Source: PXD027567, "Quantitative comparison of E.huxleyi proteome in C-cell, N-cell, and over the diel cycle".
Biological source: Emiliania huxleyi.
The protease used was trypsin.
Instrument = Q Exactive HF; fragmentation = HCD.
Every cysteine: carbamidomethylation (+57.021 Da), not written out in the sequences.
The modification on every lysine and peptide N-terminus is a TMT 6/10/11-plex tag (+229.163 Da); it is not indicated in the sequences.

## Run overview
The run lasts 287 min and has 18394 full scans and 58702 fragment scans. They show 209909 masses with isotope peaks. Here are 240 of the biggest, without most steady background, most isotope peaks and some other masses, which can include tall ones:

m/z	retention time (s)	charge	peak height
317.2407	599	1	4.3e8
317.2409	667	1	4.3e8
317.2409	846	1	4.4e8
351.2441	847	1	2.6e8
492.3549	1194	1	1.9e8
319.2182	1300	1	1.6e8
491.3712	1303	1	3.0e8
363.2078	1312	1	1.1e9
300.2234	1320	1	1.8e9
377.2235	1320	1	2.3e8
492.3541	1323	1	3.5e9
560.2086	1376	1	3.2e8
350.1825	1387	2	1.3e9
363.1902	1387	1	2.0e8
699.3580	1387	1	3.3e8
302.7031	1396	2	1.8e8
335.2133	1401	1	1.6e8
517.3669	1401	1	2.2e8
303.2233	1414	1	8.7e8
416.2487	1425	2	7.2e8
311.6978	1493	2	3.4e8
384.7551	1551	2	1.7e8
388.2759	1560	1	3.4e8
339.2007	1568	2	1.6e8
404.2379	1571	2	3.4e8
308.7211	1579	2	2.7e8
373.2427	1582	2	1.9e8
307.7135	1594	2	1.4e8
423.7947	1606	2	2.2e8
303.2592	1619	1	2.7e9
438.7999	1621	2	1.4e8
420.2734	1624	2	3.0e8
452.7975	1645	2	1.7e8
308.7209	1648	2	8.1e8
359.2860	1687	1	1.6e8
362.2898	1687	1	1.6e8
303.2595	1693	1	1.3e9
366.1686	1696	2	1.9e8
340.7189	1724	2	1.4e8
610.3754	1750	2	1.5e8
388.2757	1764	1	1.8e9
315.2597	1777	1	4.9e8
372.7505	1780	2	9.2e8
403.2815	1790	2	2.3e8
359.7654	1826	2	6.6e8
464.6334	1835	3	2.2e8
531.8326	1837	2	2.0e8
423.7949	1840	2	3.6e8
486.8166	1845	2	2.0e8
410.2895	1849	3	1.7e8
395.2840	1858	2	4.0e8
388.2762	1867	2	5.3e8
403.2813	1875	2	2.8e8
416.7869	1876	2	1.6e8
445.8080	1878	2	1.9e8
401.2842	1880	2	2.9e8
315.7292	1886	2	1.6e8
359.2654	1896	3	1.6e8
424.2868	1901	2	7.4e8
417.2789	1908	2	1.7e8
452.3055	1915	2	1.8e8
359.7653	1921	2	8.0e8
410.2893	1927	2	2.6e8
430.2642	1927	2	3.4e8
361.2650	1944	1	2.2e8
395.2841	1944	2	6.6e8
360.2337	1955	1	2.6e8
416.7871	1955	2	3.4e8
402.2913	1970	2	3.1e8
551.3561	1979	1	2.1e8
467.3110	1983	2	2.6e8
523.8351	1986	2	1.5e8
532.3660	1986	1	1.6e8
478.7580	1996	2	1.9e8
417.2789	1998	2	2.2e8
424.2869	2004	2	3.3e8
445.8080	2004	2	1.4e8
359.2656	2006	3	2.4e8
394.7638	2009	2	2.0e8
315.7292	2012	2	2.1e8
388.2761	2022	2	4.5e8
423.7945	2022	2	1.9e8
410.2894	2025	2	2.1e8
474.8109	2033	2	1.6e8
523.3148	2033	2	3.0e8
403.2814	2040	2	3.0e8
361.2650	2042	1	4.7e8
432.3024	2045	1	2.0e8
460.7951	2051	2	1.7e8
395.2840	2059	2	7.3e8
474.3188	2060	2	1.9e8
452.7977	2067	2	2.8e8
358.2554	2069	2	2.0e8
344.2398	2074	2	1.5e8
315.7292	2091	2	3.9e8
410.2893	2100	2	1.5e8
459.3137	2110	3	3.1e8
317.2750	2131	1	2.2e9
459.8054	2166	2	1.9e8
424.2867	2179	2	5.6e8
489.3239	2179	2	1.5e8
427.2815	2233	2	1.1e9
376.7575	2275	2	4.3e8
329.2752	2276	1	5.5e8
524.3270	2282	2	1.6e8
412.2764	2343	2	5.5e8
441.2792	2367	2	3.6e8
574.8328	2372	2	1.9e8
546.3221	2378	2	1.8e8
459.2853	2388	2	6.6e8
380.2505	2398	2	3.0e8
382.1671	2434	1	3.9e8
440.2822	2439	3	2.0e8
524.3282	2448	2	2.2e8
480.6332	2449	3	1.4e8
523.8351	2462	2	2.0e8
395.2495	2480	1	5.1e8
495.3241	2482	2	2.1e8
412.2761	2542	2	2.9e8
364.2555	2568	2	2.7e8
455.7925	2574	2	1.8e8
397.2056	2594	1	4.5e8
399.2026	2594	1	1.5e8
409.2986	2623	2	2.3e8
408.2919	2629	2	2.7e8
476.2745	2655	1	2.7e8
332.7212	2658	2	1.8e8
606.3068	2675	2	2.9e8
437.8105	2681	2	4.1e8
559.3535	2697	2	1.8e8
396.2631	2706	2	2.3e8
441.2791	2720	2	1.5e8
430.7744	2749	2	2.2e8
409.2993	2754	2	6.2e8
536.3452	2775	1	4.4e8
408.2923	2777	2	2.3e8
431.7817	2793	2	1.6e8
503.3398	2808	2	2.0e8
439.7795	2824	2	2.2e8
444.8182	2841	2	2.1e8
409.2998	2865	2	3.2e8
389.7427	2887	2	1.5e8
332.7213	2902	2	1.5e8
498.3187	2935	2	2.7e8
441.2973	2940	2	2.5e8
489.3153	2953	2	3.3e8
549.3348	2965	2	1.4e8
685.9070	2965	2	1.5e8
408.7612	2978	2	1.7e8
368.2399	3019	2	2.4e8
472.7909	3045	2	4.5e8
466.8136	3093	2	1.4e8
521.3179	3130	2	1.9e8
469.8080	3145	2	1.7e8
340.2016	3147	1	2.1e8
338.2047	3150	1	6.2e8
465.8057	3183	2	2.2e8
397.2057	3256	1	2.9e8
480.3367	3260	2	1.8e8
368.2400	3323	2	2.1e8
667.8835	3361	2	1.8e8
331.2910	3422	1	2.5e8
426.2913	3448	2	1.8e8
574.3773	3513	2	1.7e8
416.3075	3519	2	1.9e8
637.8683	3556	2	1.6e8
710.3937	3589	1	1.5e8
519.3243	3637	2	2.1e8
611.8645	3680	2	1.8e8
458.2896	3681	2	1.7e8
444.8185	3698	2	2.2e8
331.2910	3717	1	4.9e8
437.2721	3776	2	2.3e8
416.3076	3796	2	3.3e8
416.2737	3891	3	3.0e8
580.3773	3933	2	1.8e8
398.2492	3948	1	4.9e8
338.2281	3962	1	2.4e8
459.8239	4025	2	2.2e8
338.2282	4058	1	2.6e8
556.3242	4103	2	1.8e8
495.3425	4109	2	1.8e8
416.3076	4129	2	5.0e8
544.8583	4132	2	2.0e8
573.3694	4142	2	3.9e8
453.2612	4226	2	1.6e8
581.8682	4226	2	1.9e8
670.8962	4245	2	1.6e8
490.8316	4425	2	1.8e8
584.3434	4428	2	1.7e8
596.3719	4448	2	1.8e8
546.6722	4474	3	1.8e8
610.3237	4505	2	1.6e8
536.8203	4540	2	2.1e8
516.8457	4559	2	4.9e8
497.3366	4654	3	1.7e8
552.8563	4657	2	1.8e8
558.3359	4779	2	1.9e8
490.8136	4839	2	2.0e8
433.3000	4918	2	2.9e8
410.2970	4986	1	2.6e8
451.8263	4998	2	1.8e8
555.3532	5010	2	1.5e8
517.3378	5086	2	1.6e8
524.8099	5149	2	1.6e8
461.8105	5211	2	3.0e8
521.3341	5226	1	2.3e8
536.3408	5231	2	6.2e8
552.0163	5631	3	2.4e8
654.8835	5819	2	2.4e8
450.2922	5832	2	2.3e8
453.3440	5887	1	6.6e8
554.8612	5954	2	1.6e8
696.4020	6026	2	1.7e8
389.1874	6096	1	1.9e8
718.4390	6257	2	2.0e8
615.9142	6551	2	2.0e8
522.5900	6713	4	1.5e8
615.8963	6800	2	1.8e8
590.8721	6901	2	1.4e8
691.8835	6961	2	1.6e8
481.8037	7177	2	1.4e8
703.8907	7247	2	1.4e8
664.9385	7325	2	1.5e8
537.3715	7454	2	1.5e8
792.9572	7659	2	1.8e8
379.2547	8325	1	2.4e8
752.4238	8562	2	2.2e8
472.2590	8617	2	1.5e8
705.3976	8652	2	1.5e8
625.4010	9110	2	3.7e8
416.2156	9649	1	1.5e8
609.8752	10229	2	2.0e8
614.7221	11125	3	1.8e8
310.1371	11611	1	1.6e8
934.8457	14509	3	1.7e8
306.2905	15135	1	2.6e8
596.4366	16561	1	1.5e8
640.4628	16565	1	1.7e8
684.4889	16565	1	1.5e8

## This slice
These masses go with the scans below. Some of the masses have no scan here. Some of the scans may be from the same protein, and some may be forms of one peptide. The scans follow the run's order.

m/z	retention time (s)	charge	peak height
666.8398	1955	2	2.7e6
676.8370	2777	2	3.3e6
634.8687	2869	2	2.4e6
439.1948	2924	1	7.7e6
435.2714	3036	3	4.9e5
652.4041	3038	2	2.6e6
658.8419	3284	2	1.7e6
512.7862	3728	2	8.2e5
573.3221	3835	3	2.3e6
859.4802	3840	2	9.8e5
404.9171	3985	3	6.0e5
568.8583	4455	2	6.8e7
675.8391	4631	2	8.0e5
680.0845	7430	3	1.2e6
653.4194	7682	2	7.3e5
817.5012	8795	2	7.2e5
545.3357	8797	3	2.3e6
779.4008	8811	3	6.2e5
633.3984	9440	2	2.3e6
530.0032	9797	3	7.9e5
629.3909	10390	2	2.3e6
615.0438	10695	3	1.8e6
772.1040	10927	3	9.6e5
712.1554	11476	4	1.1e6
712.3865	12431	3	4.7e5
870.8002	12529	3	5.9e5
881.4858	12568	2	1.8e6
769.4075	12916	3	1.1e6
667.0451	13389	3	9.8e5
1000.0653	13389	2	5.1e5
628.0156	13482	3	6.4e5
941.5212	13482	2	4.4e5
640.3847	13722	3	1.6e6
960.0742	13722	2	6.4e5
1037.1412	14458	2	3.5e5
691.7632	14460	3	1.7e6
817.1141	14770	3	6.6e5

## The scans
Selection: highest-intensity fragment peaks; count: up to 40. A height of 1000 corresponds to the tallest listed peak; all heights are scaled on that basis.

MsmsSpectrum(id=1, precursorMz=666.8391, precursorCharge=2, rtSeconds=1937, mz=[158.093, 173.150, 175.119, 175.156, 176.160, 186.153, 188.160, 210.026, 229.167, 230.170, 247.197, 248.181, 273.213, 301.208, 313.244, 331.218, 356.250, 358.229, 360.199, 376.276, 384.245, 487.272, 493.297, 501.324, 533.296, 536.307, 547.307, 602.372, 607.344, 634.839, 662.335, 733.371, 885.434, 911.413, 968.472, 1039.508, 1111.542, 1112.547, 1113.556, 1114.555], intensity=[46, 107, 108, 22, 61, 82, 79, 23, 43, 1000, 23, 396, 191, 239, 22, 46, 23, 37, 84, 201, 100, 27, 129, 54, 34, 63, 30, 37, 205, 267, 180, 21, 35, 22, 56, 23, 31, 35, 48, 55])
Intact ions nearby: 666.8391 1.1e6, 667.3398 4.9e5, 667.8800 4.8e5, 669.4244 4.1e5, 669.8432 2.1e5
Ranking:
* AM(+15.99)YDACK: 99%
Protein: Uncharacterized protein (EMIHUDRAFT_432719, R1BXG8)
Peak annotations:
ion	m/z
intact tag	230.170
parent-CH4SO++	634.839
b1	301.208
y3	607.344
y1	376.276
a1	273.213
b4-CH4SO	662.335
b2-CH4SO	384.245
y2	536.307
y6-CH4SO	968.472
y5	885.434
b3-CH4SO	547.307
b5-CH4SO	733.371

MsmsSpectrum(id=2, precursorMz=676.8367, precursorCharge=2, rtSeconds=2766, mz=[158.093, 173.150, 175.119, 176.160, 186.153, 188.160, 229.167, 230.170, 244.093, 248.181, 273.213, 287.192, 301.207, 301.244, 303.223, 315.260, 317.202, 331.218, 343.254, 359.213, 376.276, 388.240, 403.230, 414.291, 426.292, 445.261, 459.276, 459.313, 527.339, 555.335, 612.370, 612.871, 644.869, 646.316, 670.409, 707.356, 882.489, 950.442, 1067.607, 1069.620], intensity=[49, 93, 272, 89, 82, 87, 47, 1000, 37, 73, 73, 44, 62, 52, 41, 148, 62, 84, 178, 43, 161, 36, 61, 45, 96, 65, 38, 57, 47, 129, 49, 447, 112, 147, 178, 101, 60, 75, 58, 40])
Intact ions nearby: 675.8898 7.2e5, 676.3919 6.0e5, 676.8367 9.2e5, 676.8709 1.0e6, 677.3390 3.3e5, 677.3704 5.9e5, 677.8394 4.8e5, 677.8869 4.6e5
Ranking:
* TNFDNEVER: 99%
Protein: Importin N-terminal domain-containing protein (EMIHUDRAFT_415245, R1D9K0)
Peak annotations:
ion	m/z
intact tag	230.170
y1	175.119
y5	646.316
b4	707.356
b1	331.218
b6	950.442
b2	445.261
y3	403.230
y1-NH3	158.093
a1	303.223

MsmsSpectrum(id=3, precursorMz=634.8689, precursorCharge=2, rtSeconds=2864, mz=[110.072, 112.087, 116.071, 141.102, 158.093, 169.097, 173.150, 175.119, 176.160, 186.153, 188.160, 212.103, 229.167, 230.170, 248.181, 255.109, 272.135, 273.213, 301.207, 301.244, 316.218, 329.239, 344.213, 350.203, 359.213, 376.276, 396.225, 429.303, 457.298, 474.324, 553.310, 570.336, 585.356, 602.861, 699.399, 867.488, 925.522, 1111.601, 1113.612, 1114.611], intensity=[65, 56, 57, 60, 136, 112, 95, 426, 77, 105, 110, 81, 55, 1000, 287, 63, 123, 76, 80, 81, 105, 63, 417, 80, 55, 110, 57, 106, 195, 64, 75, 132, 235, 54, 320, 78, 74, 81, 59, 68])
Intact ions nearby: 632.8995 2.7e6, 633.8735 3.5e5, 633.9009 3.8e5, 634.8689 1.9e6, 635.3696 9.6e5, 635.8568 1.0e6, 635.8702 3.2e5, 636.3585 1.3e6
Ranking:
* NLQNPALNR: 99%
Protein: Importin N-terminal domain-containing protein (EMIHUDRAFT_415245, R1D9K0)
Peak annotations:
ion	m/z
intact tag	230.170
y1	175.119
b1	344.213
b4	699.399
b3	585.356
b2	457.298
y1-NH3	158.093
y5	570.336
y2-NH3	272.135
int. PA	169.097
a2	429.303
a1	316.218
int. NP	212.103
b6	867.488
y5-NH3	553.310
y8	925.522
int. PA-CO	141.102
int. NPAL	396.225
Imm-R-NH3	112.087

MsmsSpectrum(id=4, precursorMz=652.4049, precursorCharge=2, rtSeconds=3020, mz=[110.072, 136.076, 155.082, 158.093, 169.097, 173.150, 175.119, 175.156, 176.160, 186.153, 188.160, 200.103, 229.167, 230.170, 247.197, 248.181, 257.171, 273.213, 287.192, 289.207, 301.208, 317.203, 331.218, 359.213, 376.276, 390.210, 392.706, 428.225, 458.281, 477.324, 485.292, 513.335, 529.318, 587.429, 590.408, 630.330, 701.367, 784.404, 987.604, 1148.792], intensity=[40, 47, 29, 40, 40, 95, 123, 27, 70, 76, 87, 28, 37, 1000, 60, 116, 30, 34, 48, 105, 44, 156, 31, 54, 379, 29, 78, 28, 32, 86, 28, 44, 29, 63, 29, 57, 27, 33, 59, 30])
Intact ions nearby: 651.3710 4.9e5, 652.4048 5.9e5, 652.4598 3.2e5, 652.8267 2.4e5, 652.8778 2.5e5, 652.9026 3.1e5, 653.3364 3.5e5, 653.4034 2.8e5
Ranking:
* SPAAGTITK: 99%
Protein: Lipoyl-binding domain-containing protein (EMIHUDRAFT_204165, R1D011)
Peak annotations:
ion	m/z
intact tag	230.170
y1	376.276
b1	317.203
a1	289.207
y2	477.324
y8	987.604
y3	590.408
b3	485.292
int. AAG	200.103

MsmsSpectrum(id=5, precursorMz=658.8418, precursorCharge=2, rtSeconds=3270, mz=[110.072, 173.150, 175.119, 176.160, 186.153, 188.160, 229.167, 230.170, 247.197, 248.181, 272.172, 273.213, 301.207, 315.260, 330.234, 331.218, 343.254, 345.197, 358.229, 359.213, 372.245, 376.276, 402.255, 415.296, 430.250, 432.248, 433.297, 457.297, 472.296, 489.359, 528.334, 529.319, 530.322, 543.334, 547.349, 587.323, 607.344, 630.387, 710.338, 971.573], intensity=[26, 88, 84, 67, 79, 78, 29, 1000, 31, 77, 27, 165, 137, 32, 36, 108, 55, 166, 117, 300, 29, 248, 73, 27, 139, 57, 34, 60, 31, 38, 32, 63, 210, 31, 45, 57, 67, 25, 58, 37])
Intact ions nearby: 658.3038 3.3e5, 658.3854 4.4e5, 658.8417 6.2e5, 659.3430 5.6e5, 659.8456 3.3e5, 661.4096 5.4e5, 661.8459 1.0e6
Relative to scan 1, the neutral mass is about 15.99 Da lighter. Shared peaks include scan 1's b1, y1 and y3.
Ranking:
* AMYDACK: 95%
Protein: Uncharacterized protein (EMIHUDRAFT_432719, R1BXG8)
Peak annotations:
ion	m/z
intact tag	230.170
y1	376.276
a1	273.213
b1	301.207
y3	607.344
b4	710.338
b2	432.248

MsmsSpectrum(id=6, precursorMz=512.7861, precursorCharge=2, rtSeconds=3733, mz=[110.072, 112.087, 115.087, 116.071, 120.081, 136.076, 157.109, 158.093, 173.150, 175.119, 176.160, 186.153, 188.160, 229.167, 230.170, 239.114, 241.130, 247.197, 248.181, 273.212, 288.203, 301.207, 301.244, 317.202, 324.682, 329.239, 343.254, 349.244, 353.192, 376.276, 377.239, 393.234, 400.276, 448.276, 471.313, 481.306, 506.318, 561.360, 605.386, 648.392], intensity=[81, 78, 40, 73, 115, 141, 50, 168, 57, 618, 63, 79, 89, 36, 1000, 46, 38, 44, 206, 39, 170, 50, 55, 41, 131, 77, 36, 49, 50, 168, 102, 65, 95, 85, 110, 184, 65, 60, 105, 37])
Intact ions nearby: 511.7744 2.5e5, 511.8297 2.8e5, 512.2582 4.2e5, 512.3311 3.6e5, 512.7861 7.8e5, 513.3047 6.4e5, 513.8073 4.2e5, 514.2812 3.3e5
Ranking:
* FALSSDR: 55%
Protein: Uncharacterized protein (EHUX00137_LOCUS23680, A0A7S3SN36), if the peptide is right
Peak annotations:
ion	m/z
intact tag	230.170
y1	175.119
y1-NH3	158.093
Imm-F	120.081
b1	377.239
b2	448.276
Imm-R-NH3	112.087
b3	561.360
y1-H2O	157.109
a1	349.244
b4	648.392

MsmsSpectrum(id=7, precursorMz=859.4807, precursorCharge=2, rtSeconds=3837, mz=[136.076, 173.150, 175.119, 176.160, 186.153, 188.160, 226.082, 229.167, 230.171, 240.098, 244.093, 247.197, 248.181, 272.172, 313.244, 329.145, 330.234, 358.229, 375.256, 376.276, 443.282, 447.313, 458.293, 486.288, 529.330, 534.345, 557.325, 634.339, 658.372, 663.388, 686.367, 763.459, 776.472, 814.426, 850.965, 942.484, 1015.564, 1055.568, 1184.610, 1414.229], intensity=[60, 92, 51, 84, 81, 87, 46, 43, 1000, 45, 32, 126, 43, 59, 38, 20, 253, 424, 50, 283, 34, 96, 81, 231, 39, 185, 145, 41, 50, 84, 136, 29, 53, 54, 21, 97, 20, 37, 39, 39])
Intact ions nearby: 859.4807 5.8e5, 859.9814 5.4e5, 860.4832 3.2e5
Ranking:
* QQAEQQLESAK: 99%
Protein: Importin N-terminal domain-containing protein (EMIHUDRAFT_415245, R1D9K0)
Peak annotations:
ion	m/z
intact tag	230.171
b1	358.229
y1	376.276
a1	330.234
b2	486.288
y3	534.345
b3	557.325
b4	686.367
b6	942.484
y2	447.313
y4	663.388
a2	458.293
b5	814.426
y5	776.472
a4	658.372
b8	1184.610
a3	529.330
b7	1055.568
parent-NH3++	850.965
y7-NH3	1015.564
int. QAE	329.145

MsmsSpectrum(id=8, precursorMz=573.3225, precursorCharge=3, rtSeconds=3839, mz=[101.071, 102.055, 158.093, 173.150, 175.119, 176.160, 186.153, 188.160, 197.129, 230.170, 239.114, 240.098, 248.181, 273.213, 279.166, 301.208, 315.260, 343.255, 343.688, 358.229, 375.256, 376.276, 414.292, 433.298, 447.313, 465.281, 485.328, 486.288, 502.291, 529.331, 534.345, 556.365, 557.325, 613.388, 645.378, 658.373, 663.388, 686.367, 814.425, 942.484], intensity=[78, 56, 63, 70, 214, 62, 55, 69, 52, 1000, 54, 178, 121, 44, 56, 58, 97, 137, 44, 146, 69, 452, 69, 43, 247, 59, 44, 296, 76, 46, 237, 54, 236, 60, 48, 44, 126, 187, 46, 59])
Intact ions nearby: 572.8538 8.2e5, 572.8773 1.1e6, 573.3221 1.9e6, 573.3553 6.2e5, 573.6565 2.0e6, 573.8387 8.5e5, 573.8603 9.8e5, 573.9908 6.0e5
The same neutral mass as scan 7, in a different charge state and at about the same time. The peaks in common include scan 7's b3, b4, b5, b6, y1, y2, y3 and y4.
Ranking:
* QQAEQQLESAK: 99%
Protein: Importin N-terminal domain-containing protein (EMIHUDRAFT_415245, R1D9K0)
Peak annotations:
ion	m/z
intact tag	230.170
y1	376.276
b2	486.288
y2	447.313
y3	534.345
b3	557.325
b4	686.367
b1	358.229
y4	663.388
Imm-Q	101.071
b6	942.484
Imm-E	102.055
y4-H2O	645.378
a3	529.331
b5	814.425
a4	658.373

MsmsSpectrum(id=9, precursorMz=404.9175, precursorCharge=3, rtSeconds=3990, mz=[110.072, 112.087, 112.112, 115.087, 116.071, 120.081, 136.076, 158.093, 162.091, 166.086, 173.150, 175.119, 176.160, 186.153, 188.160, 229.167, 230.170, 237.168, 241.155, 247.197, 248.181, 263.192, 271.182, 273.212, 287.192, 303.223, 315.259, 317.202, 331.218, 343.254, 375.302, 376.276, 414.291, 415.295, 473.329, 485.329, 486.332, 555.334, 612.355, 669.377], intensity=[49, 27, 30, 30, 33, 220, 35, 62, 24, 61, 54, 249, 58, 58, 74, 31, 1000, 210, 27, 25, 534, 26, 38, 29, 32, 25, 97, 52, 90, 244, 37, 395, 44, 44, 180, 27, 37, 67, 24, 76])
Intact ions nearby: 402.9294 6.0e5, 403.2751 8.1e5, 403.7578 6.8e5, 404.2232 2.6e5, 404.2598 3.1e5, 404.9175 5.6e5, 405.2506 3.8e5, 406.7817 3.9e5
Ranking:
* LPDGGAPK: 99%
Protein: Phospholipase A-2-activating protein (EMIHUDRAFT_448870, R1DWQ3)
Peak annotations:
ion	m/z
intact tag	230.170
y1	376.276
b1	343.254
y2++	237.168
y2	473.329
a1	315.259
b5	669.377
b3	555.334
b4	612.355

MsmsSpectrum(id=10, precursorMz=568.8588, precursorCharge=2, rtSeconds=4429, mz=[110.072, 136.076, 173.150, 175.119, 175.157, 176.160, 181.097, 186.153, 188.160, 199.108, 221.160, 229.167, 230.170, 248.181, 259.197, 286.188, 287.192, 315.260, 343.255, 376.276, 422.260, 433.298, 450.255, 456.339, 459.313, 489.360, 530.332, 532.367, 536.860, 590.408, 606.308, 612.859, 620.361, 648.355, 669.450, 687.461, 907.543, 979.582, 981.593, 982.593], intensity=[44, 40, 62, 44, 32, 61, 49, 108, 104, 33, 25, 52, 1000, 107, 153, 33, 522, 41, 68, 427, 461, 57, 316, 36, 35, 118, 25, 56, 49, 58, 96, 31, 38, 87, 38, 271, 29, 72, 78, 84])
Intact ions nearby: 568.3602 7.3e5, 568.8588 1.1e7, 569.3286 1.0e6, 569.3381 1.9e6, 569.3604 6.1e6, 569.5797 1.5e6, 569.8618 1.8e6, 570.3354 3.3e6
Ranking: unassigned

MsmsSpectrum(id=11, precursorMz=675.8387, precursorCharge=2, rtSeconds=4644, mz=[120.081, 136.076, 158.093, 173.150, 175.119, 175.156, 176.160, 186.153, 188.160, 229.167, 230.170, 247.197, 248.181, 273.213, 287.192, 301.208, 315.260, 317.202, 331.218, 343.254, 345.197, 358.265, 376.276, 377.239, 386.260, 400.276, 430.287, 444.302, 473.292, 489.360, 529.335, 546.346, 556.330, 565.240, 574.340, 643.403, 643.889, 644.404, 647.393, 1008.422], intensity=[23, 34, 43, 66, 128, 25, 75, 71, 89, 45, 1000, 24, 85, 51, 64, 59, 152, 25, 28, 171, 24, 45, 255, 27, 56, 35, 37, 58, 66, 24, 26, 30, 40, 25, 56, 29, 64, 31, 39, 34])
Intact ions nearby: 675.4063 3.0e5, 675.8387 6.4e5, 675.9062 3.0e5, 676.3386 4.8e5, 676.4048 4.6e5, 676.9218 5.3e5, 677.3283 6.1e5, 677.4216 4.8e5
Ranking:
* LWAGETCER: 98%
Protein: Phospholipase A-2-activating protein (EMIHUDRAFT_448870, R1DWQ3)
Peak annotations:
ion	m/z
intact tag	230.170
b1	343.254
a1	315.260
y1	175.119
y1-NH3	158.093
y8	1008.422
b2	529.335
y4	565.240

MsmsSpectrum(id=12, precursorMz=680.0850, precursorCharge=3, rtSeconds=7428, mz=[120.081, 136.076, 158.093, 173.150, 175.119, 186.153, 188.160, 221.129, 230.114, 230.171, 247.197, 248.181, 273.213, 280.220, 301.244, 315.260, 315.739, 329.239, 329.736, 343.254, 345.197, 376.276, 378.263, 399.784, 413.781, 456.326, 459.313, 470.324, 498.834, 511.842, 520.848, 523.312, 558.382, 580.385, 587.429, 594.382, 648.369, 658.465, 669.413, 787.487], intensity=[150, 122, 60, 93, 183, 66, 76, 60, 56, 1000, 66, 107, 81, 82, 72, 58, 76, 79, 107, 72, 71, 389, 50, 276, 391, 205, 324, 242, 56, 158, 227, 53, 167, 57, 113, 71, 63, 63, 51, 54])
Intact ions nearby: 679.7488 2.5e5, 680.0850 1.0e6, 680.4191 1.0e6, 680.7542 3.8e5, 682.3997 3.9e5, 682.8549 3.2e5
Ranking:
* KAPAITFTQVM(+15.99)K: 99%
Protein: Sugar phosphate transporter domain-containing protein (EHUX00137_LOCUS10150, A0A7S3W5Q1)
Peak annotations:
ion	m/z
intact tag	230.171
b4++	413.781
y1	376.276
y2-CH4SO	459.313
b5++	470.324
b6++	520.848
y3-CH4SO	558.382
b6-H2O++	511.842
Imm-F	120.081
b1	587.429
b2++	329.736
b7++	594.382
b2	658.465
y5-CH4SO	787.487
y2	523.312
b3++	378.263

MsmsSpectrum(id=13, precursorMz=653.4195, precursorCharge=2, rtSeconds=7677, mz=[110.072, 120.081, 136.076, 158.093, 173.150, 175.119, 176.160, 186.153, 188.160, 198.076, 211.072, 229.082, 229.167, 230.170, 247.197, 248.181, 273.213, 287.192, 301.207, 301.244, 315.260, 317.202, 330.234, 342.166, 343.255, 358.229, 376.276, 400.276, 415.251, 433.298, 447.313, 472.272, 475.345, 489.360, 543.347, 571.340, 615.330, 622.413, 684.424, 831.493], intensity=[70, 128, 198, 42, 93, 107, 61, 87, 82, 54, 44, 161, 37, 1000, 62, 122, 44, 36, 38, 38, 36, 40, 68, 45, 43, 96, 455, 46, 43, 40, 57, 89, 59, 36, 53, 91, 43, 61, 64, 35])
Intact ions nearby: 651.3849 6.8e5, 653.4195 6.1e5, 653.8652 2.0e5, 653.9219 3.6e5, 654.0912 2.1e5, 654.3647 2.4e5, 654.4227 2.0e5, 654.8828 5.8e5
Ranking:
* QGGVLFVK: 99%
Protein: Thioredoxin domain-containing protein (EHUX00137_LOCUS46542, A0A7S3TZ70)
Peak annotations:
ion	m/z
intact tag	230.170
y1	376.276
Imm-F	120.081
b1	358.229
b4	571.340
b3	472.272
a1	330.234
b5	684.424
y3	622.413
y2	475.345
a4	543.347
b2	415.251
b6	831.493

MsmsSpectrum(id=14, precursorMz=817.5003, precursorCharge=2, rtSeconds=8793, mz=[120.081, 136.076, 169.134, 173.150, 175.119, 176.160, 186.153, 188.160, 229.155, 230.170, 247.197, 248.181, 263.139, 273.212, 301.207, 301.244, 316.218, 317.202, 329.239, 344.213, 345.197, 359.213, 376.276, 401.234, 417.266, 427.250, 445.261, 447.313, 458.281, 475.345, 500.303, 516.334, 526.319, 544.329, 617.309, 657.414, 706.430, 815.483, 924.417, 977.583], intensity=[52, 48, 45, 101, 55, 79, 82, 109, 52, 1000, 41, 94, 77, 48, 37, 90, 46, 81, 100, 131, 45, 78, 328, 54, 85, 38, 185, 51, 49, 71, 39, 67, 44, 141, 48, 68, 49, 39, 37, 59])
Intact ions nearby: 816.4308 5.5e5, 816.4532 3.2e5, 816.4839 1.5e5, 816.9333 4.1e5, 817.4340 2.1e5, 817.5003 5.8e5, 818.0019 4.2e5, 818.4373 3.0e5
Ranking:
* NTVLGTLGSSVK: 99%
Protein: Importin N-terminal domain-containing protein (EMIHUDRAFT_415245, R1D9K0)
Peak annotations:
ion	m/z
intact tag	230.170
y1	376.276
b2	445.261
b3	544.329
b1	344.213
a2	417.266
y2	475.345
b4	657.414
a3	516.334
y8	977.583
y5	706.430
a1	316.218
b3-H2O	526.319
b6	815.483
b2-H2O	427.250

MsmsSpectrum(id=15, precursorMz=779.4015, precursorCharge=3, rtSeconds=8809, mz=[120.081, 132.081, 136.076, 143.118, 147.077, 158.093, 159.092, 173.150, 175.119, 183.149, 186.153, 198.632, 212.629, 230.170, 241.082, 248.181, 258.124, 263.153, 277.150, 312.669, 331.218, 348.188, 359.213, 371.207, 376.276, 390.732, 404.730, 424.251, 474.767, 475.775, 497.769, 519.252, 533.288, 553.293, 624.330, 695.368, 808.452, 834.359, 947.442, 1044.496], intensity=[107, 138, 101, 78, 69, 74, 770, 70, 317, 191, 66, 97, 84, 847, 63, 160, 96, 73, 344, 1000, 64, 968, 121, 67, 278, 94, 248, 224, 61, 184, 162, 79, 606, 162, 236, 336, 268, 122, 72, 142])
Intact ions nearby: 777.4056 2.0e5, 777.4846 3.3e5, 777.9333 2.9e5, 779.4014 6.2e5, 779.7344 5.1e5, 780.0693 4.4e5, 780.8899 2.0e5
Ranking:
* GHEAALWAVQPLGEEAASDR: 99%
Protein: Phospholipase A-2-activating protein (EMIHUDRAFT_448870, R1DWQ3)
Peak annotations:
ion	m/z
b4++	312.669
b5++	348.188
intact tag	230.170
Imm-W	159.092
b8++	533.288
b3++	277.150
b5	695.368
y1	175.119
b6	808.452
b6++	404.730
b4	624.330
b2	424.251
b7++	497.769
b3	553.293
y10	1044.496
y8	834.359
int. WA	258.124
b2++	212.629
y5	519.252
y1-NH3	158.093
y9	947.442
int. ALW	371.207

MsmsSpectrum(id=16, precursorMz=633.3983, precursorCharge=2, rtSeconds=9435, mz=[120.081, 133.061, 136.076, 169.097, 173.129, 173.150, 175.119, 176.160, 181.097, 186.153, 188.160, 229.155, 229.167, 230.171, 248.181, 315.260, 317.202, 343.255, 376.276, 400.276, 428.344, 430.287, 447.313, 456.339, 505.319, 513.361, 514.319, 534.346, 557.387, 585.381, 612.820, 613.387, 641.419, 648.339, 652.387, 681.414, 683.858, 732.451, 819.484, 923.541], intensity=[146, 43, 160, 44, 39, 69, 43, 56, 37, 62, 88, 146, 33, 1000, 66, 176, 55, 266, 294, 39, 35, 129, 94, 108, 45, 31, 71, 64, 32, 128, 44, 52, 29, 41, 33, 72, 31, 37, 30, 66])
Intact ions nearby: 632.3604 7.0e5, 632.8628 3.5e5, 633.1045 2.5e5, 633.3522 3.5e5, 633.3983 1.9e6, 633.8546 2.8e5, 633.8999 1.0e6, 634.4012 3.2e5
Ranking:
* LLEFSAK: 99%
Protein: Phospholipase A-2-activating protein (EMIHUDRAFT_448870, R1DWQ3)
Peak annotations:
ion	m/z
intact tag	230.171
y1	376.276
b1	343.255
a1	315.260
Imm-F	120.081
y2-NH3	430.287
b3	585.381
b2	456.339
y2	447.313
y4	681.414
y6	923.541
y3	534.346
b4	732.451
a2	428.344
a3	557.387
b5	819.484

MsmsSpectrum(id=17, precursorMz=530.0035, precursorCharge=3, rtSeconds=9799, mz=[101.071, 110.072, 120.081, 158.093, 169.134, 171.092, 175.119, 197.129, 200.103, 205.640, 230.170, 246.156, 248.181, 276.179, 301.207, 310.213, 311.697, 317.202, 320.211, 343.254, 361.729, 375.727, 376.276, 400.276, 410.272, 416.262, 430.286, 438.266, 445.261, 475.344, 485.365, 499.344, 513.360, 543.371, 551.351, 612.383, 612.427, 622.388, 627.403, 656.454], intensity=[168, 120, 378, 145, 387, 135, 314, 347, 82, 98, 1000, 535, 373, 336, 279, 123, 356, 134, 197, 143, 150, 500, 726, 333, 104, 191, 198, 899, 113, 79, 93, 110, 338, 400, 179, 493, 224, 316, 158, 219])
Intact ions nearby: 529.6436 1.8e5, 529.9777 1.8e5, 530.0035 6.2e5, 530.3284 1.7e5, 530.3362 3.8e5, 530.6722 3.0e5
Ranking:
* AHIAQLLPVIAGR: 99%
Protein: Importin N-terminal domain-containing protein (EMIHUDRAFT_415245, R1D9K0)
Peak annotations:
ion	m/z
intact tag	230.170
b2	438.266
b5++	375.727
y6	612.383
b4++	311.697
b3++	276.179
b4	622.388
y1	175.119
b1	301.207
y4	416.262
b3	551.351
Imm-Q	101.071
y1-NH3	158.093
int. LPV	310.213
Imm-H	110.072
a2	410.272

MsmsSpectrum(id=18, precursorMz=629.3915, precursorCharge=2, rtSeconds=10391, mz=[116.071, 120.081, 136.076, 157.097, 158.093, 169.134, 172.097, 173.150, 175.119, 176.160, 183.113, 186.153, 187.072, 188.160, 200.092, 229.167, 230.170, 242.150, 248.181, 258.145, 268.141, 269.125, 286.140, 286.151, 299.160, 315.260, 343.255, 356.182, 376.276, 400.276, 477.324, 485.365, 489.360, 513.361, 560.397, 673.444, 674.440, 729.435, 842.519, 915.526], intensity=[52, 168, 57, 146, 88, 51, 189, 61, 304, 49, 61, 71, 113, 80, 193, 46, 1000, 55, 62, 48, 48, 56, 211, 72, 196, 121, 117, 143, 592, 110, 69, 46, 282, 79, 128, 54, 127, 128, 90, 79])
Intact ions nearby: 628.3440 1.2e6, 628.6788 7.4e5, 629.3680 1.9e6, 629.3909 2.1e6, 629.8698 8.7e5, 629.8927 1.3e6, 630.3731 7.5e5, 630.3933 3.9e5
Ranking:
* LGIDTLLQR: 99%
Protein: Superoxide dismutase (EHUX00137_LOCUS3104, A0A7S3RJC8)
Peak annotations:
ion	m/z
intact tag	230.170
y1	175.119
int. GID	286.140
b5	729.435
a1	315.260
b1	343.255
b2	400.276
b6	842.519
y1-NH3	158.093
b3	513.361
y8	915.526
y2-NH3	286.151
a3	485.365

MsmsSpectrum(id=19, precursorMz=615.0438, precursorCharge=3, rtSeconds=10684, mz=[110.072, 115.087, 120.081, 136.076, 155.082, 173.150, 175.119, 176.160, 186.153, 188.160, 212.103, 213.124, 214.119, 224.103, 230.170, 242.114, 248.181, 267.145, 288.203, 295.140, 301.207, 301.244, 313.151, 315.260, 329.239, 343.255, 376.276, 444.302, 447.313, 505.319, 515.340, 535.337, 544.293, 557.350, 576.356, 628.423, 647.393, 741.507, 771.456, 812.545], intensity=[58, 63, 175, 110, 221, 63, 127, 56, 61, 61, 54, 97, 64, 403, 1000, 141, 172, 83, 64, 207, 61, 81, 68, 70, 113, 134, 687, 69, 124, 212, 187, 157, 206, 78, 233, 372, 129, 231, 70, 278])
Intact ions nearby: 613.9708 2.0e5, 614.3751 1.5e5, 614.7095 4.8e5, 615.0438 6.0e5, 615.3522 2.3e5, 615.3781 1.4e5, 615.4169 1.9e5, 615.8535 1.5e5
Ranking:
* LTALLAPGSAAAAEK as its M+1 isotope: 99%
Protein: Phospholipase A-2-activating protein (EMIHUDRAFT_448870, R1DWQ3)
Peak annotations:
ion	m/z
intact tag	230.170
y1	376.276
int. PGS-H2O	224.103
b4	628.423
b6	812.545
y3	576.356
b5	741.507
y2	505.319
b3	515.340
int. PGS	242.114
b1	343.255
y4	647.393
y6-H2O	771.456
a1	315.260
b2	444.302
int. APGS	313.151
int. AAA	214.119

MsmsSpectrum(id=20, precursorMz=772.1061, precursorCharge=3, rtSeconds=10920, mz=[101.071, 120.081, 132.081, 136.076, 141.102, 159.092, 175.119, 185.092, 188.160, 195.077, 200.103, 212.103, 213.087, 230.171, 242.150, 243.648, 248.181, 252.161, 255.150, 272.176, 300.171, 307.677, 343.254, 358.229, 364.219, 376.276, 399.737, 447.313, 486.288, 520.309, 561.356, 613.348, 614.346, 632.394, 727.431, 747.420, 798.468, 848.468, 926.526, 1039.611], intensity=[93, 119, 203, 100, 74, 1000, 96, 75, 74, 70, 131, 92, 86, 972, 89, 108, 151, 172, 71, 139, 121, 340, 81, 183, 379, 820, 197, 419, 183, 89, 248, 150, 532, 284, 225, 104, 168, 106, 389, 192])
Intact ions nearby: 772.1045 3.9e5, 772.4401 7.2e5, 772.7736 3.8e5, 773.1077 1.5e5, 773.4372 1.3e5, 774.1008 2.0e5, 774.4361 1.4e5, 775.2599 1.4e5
Ranking:
* QQQLAQLWLQTDANAK: 99%
Protein: Importin N-terminal domain-containing protein (EMIHUDRAFT_415245, R1D9K0)
Peak annotations:
ion	m/z
Imm-W	159.092
intact tag	230.171
y1	376.276
b3	614.346
y2	447.313
b6	926.526
y4	632.394
y3	561.356
b4	727.431
b7	1039.611
b1	358.229
b2	486.288
b5	798.468
int. LW-CO	272.176
int. AQ	200.103
int. LW	300.171
y6	848.468
y5	747.420
Imm-Q	101.071
int. QL	242.150

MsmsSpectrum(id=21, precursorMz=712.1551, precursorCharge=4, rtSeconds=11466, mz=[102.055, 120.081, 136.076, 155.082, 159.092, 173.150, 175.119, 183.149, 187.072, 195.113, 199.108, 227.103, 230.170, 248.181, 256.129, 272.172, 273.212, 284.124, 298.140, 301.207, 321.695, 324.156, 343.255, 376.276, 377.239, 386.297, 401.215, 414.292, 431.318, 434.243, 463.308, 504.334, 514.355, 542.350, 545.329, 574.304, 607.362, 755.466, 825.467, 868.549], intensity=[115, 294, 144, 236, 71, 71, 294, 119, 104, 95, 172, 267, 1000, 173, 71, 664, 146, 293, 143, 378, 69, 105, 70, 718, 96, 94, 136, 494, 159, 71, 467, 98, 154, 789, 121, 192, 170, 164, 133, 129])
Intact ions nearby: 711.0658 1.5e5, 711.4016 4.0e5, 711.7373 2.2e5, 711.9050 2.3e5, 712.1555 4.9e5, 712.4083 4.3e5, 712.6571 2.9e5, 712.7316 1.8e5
Ranking:
* ALQPGEPPEAEGVLLAGLKDEPR as its M+1 isotope: 90%
Protein: Importin N-terminal domain-containing protein (EMIHUDRAFT_415245, R1D9K0)
Peak annotations:
ion	m/z
intact tag	230.170
b3	542.350
y2	272.172
b2	414.292
b1	301.207
y1	175.119
int. PGE	284.124
a3	514.355
a1	273.212
int. PEA	298.140
y3	401.215
b6	825.467
Imm-E	102.055
int. EPP	324.156
a2	386.297

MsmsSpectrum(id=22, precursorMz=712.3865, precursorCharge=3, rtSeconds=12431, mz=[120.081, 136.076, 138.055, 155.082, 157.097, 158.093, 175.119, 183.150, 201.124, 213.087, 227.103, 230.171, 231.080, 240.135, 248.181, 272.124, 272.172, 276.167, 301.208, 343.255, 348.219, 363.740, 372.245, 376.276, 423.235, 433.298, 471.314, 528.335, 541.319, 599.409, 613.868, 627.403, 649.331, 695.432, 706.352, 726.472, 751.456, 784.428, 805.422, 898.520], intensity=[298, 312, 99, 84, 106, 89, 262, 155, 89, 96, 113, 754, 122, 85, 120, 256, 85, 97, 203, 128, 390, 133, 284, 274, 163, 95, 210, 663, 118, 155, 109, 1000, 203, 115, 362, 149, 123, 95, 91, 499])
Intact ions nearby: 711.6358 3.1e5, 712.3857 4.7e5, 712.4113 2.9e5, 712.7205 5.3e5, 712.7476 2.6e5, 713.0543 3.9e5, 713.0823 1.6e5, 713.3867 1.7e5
Ranking:
* AAVGVVGDLAM(+15.99)TVGPEFTR: 99%
Protein: Importin N-terminal domain-containing protein (EMIHUDRAFT_415245, R1D9K0)
Peak annotations:
ion	m/z
b5	627.403
intact tag	230.171
b4	528.335
b8	898.520
y6	706.352
Imm-F	120.081
b2	372.245
y1	175.119
int. VGD	272.124
b3	471.314
b1	301.208
y5	649.331
y3	423.235
a5	599.409
b6	726.472
int. PE	227.103
int. VG	157.097
y2	276.167
y7	805.422
int. TV	201.124
y1-NH3	158.093
int. GP	155.082

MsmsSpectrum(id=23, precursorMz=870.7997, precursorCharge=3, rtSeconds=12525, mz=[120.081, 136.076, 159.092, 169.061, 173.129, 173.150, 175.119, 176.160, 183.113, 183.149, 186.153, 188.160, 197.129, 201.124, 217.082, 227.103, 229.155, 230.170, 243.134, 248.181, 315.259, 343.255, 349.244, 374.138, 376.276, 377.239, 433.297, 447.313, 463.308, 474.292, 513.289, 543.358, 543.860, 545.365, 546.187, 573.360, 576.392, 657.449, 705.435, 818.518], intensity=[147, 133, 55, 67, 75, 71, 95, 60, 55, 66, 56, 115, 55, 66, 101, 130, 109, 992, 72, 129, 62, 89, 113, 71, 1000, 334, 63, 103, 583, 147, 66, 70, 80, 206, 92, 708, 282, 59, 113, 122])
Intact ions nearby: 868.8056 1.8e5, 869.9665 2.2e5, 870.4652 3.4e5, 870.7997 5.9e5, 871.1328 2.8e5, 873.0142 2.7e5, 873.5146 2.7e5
Ranking:
* FPVPEM(+15.99)GDSISEGTVLELSK as its M+1 isotope: 90%
Protein: Lipoyl-binding domain-containing protein (EMIHUDRAFT_204165, R1D011)
Peak annotations:
ion	m/z
y1	376.276
intact tag	230.170
b3	573.360
y2	463.308
b1	377.239
y3	576.392
a3	545.365
Imm-F	120.081
b2	474.292
int. PE	227.103
y5	818.518
a1	349.244
y4	705.435
int. SE	217.082
int. PEM(+15.99)GD	546.187
int. SI-CO	173.129
int. LE	243.134
int. PEM(+15.99)	374.138
int. SI	201.124
int. PV	197.129
int. SI-H2O	183.113

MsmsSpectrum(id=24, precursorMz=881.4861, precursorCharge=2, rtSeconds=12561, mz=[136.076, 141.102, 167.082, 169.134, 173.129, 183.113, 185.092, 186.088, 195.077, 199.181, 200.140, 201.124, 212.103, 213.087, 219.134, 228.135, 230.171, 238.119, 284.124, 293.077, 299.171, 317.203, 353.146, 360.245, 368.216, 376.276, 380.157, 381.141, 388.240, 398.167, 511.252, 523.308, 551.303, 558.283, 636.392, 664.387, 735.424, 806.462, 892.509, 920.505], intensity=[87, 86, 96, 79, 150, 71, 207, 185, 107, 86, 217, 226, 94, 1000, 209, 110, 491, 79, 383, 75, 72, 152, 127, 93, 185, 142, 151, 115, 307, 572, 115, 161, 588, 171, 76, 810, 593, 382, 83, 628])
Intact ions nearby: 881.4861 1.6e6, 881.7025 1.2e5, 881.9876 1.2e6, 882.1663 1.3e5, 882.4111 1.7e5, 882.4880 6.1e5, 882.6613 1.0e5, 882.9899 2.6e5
Ranking: unknown

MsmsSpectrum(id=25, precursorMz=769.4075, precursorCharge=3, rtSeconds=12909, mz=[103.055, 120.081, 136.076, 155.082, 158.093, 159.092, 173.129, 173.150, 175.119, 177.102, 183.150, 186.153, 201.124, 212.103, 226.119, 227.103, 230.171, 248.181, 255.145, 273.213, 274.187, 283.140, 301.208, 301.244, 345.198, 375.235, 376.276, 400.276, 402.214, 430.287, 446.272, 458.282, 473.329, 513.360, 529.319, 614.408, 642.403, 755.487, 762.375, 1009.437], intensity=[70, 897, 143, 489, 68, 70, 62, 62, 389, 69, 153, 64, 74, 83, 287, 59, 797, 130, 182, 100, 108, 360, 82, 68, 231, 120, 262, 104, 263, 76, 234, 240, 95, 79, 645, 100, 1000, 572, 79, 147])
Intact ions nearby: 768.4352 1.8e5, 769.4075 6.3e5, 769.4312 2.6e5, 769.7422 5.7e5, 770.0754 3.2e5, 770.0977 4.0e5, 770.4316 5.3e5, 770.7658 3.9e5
Ranking:
* DLALLPGAGFLSCSNDATVR: 99%
Protein: a variant or close relative of Phospholipase A-2-activating protein (EMIHUDRAFT_448870, R1DWQ3)
Peak annotations:
ion	m/z
b4	642.403
Imm-F	120.081
intact tag	230.171
b3	529.319
b5	755.487
int. PG	155.082
y1	175.119
int. PGAG	283.140
int. PGA	226.119
b2	458.282
y4	446.272
b1	345.198
y9	1009.437
y3	375.235
y2	274.187
a4	614.408
y7	762.375
a2	430.287
int. LS	201.124
y1-NH3	158.093
int. LS-CO	173.129

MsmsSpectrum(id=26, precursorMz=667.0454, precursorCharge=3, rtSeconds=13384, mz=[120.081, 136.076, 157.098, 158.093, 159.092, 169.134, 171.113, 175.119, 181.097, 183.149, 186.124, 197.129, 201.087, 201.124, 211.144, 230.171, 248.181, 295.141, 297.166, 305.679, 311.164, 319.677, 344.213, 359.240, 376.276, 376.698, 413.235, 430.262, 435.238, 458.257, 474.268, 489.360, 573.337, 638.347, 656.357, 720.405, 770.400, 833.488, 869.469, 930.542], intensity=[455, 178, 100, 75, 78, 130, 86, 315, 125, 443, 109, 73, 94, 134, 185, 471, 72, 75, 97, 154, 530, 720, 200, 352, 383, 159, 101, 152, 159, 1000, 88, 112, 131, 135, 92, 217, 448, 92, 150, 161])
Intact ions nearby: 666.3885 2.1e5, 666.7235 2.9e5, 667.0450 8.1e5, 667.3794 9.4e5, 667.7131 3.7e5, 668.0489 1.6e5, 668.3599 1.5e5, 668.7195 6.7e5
Ranking:
* NNPTNVLSPLFVDLAR: 99%
Protein: Importin N-terminal domain-containing protein (EMIHUDRAFT_415245, R1D9K0)
Peak annotations:
ion	m/z
b2	458.257
intact tag	230.171
Imm-F	120.081
b5	770.400
int. PL-CO	183.149
y3	359.240
y1	175.119
y6	720.405
b1	344.213
int. PL	211.144
y8	930.542
a2	430.262
b6	869.469
b4-H2O	638.347
int. LS	201.124
y5	573.337
b4	656.357
y7	833.488
y4	474.268
y1-NH3	158.093

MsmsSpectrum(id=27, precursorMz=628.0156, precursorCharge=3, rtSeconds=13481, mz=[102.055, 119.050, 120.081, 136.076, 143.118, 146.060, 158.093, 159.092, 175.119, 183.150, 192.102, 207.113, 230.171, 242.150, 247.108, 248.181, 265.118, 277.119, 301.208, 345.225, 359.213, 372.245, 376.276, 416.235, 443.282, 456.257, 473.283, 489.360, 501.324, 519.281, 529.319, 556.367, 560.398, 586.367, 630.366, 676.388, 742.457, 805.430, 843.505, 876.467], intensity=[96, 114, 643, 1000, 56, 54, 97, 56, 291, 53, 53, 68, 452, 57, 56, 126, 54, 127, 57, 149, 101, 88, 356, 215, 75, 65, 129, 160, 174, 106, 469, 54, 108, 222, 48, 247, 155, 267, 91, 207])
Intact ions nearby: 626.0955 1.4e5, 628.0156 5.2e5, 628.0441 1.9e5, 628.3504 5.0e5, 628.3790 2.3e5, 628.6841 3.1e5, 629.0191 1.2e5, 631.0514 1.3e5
Ranking:
* EGIFEAYTGVLQGLR: 99%
Protein: Importin N-terminal domain-containing protein (EMIHUDRAFT_415245, R1D9K0)
Peak annotations:
ion	m/z
Imm-Y	136.076
Imm-F	120.081
b3	529.319
intact tag	230.171
y1	175.119
b5	805.430
b4	676.388
y5	586.367
b2	416.235
b6	876.467
a3	501.324
y7	742.457
y3	345.225
y4	473.283
int. FE	277.119
b1	359.213
y1-NH3	158.093
Imm-E	102.055
y8	843.505
y4-NH3	456.257
int. LQ	242.150
int. YT-H2O	247.108
int. YT	265.118

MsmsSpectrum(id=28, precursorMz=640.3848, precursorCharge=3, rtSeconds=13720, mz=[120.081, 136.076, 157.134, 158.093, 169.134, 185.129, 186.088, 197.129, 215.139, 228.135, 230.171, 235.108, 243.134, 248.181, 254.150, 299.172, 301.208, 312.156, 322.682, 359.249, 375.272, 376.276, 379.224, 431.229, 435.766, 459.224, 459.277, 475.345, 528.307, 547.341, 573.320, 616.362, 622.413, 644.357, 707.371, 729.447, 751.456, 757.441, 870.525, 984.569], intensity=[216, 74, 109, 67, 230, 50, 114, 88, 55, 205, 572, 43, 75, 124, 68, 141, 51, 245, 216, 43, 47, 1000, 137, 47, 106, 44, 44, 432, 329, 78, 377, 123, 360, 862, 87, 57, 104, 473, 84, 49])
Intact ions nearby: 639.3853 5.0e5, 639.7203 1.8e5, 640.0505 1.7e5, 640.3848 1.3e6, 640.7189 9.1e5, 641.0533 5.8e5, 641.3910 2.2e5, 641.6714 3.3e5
Ranking:
* AGTNALLNALEFVK: 99%
Protein: Importin N-terminal domain-containing protein (EMIHUDRAFT_415245, R1D9K0)
Peak annotations:
ion	m/z
y1	376.276
b5	644.357
intact tag	230.171
b6	757.441
y2	475.345
b4	573.320
y3	622.413
Imm-F	120.081
int. LN	228.135
int. NAL	299.172
a5	616.362
int. NA	186.088
int. AL-CO	157.134
y4	751.456
b7	870.525
int. LE	243.134
int. NA-CO	158.093
a6	729.447
int. LE-CO	215.139
b1	301.208
int. AL	185.129
b8	984.569
b3	459.277
y1-NH3	359.249

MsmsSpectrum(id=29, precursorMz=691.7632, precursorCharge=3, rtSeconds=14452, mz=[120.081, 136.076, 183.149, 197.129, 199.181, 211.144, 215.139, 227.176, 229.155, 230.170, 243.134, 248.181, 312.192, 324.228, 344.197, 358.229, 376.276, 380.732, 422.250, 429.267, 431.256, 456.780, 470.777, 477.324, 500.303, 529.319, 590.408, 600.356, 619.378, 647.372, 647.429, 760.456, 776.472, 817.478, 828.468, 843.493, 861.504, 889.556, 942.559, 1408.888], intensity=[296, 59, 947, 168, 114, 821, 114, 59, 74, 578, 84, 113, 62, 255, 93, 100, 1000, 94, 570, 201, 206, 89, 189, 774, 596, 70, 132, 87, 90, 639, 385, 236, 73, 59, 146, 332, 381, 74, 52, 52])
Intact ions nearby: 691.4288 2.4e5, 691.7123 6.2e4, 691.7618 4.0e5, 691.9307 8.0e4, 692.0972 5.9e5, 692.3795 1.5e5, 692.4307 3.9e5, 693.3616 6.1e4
Ranking:
* GAAAFLTPLLLEGLTK: 99%
Protein: Importin N-terminal domain-containing protein (EMIHUDRAFT_415245, R1D9K0)
Peak annotations:
ion	m/z
y1	376.276
int. PL-CO	183.149
int. PL	211.144
y2	477.324
b5	647.372
b4	500.303
intact tag	230.170
y4	647.429
b7	861.504
b7-H2O	843.493
Imm-F	120.081
int. PLL	324.228
b6	760.456
b3	429.267
int. LT-H2O	197.129
y3	590.408
int. LL-CO	199.181
int. LT	215.139
b2	358.229
a5	619.378
int. LE	243.134
y6	889.556
y5	776.472
int. LTP	312.192
int. LL	227.176
y11-H2O	1408.888

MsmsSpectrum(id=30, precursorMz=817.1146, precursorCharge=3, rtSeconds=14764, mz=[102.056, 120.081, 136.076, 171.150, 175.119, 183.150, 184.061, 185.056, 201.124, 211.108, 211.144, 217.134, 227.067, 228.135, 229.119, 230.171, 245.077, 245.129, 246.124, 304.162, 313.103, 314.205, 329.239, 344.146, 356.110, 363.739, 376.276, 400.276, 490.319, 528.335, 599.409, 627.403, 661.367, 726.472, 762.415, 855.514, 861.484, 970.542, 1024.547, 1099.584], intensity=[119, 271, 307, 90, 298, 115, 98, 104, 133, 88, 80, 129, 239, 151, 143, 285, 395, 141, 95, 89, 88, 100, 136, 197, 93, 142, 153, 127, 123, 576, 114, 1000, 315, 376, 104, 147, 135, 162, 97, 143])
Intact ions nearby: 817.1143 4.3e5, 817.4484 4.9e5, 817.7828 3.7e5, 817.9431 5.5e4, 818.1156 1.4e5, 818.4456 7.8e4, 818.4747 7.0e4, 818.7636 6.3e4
Ranking:
* VAQVVEDEVVQYVTPFIER: 99%
Protein: Importin N-terminal domain-containing protein (EMIHUDRAFT_415245, R1D9K0)
Peak annotations:
ion	m/z
b4	627.403
b3	528.335
int. ED	245.077
b5	726.472
y5	661.367
Imm-Y	136.076
y1	175.119
intact tag	230.171
Imm-F	120.081
int. ED-H2O	227.067
int. VED	344.146
b7	970.542
int. QV	228.135
b6	855.514
b8	1099.584
int. VE	229.119
int. PF	245.129
b1	329.239
y7	861.484
int. VT	201.124
int. PF-CO	217.134
b2	400.276
Imm-E	102.056
a4	599.409
y6	762.415
y8	1024.547
y2	304.162
int. VE-H2O	211.108

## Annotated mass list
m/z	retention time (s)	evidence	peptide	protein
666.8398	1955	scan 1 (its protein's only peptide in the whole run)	AM(+15.99)YDACK	Uncharacterized protein (R1BXG8) (rests on one peptide)
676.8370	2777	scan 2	TNFDNEVER	Importin N-terminal domain-containing protein (R1D9K0)
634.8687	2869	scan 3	NLQNPALNR	Importin N-terminal domain-containing protein (R1D9K0)
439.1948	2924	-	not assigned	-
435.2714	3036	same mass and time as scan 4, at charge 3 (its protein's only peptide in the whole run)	SPAAGTITK	Lipoyl-binding domain-containing protein (R1D011) (rests on one peptide)
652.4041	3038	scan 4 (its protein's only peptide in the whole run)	SPAAGTITK	Lipoyl-binding domain-containing protein (R1D011) (rests on one peptide)
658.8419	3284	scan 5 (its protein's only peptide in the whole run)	AMYDACK	Uncharacterized protein (R1BXG8) (rests on one peptide)
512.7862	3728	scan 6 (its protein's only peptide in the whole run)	FALSSDR (uncertain)	Uncharacterized protein (A0A7S3SN36), if the peptide is right (rests on one peptide)
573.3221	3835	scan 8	QQAEQQLESAK	Importin N-terminal domain-containing protein (R1D9K0)
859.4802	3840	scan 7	QQAEQQLESAK	Importin N-terminal domain-containing protein (R1D9K0)
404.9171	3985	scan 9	LPDGGAPK	Phospholipase A-2-activating protein (R1DWQ3)
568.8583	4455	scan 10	not assigned	-
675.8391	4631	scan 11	LWAGETCER	Phospholipase A-2-activating protein (R1DWQ3)
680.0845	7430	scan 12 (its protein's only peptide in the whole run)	KAPAITFTQVM(+15.99)K	Sugar phosphate transporter domain-containing protein (A0A7S3W5Q1) (rests on one peptide)
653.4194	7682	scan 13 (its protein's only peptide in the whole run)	QGGVLFVK	Thioredoxin domain-containing protein (A0A7S3TZ70) (rests on one peptide)
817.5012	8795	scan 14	NTVLGTLGSSVK	Importin N-terminal domain-containing protein (R1D9K0)
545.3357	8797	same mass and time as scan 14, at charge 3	NTVLGTLGSSVK	Importin N-terminal domain-containing protein (R1D9K0)
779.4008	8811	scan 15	GHEAALWAVQPLGEEAASDR	Phospholipase A-2-activating protein (R1DWQ3)
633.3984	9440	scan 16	LLEFSAK	Phospholipase A-2-activating protein (R1DWQ3)
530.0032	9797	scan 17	AHIAQLLPVIAGR	Importin N-terminal domain-containing protein (R1D9K0)
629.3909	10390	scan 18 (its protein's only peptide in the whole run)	LGIDTLLQR	Superoxide dismutase (A0A7S3RJC8) (rests on one peptide)
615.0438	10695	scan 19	LTALLAPGSAAAAEK as its M+1 isotope	Phospholipase A-2-activating protein (R1DWQ3)
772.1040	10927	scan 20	QQQLAQLWLQTDANAK	Importin N-terminal domain-containing protein (R1D9K0)
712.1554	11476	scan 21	ALQPGEPPEAEGVLLAGLKDEPR as its M+1 isotope	Importin N-terminal domain-containing protein (R1D9K0)
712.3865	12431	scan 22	AAVGVVGDLAM(+15.99)TVGPEFTR	Importin N-terminal domain-containing protein (R1D9K0)
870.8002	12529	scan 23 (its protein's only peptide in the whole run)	FPVPEM(+15.99)GDSISEGTVLELSK as its M+1 isotope	Lipoyl-binding domain-containing protein (R1D011) (rests on one peptide)
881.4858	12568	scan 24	not assigned	-
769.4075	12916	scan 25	DLALLPGAGFLSCSNDATVR	a variant or close relative of Phospholipase A-2-activating protein (R1DWQ3)
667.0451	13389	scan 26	NNPTNVLSPLFVDLAR	Importin N-terminal domain-containing protein (R1D9K0)
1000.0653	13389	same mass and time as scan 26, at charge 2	NNPTNVLSPLFVDLAR	Importin N-terminal domain-containing protein (R1D9K0)
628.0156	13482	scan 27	EGIFEAYTGVLQGLR	Importin N-terminal domain-containing protein (R1D9K0)
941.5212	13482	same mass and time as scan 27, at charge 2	EGIFEAYTGVLQGLR	Importin N-terminal domain-containing protein (R1D9K0)
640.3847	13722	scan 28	AGTNALLNALEFVK	Importin N-terminal domain-containing protein (R1D9K0)
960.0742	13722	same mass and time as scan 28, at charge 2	AGTNALLNALEFVK	Importin N-terminal domain-containing protein (R1D9K0)
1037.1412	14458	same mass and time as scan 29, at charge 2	GAAAFLTPLLLEGLTK	Importin N-terminal domain-containing protein (R1D9K0)
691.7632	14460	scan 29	GAAAFLTPLLLEGLTK	Importin N-terminal domain-containing protein (R1D9K0)
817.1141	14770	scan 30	VAQVVEDEVVQYVTPFIER	Importin N-terminal domain-containing protein (R1D9K0)

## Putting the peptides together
- Scans 2, 3, 7, 8, 14, 17, 20, 21, 22, 26, 27, 28, 29 and 30: 13 peptides of Importin N-terminal domain-containing protein (EMIHUDRAFT_415245, R1D9K0). These scans cover residues 19-29, 97-112, 117-128, 217-239, 343-358, 381-399, 480-502, 523-538, 575-587, 724-732, 788-802 and 840-858 of its 897 residues.
- Scans 4 and 23: 2 peptides of Lipoyl-binding domain-containing protein (EMIHUDRAFT_204165, R1D011). These scans cover residues 6-25 and 51-59 of its 130 residues.
- Scans 9, 11, 15, 16, 19 and 25: 6 peptides of Phospholipase A-2-activating protein (EMIHUDRAFT_448870, R1DWQ3) or of its close relatives.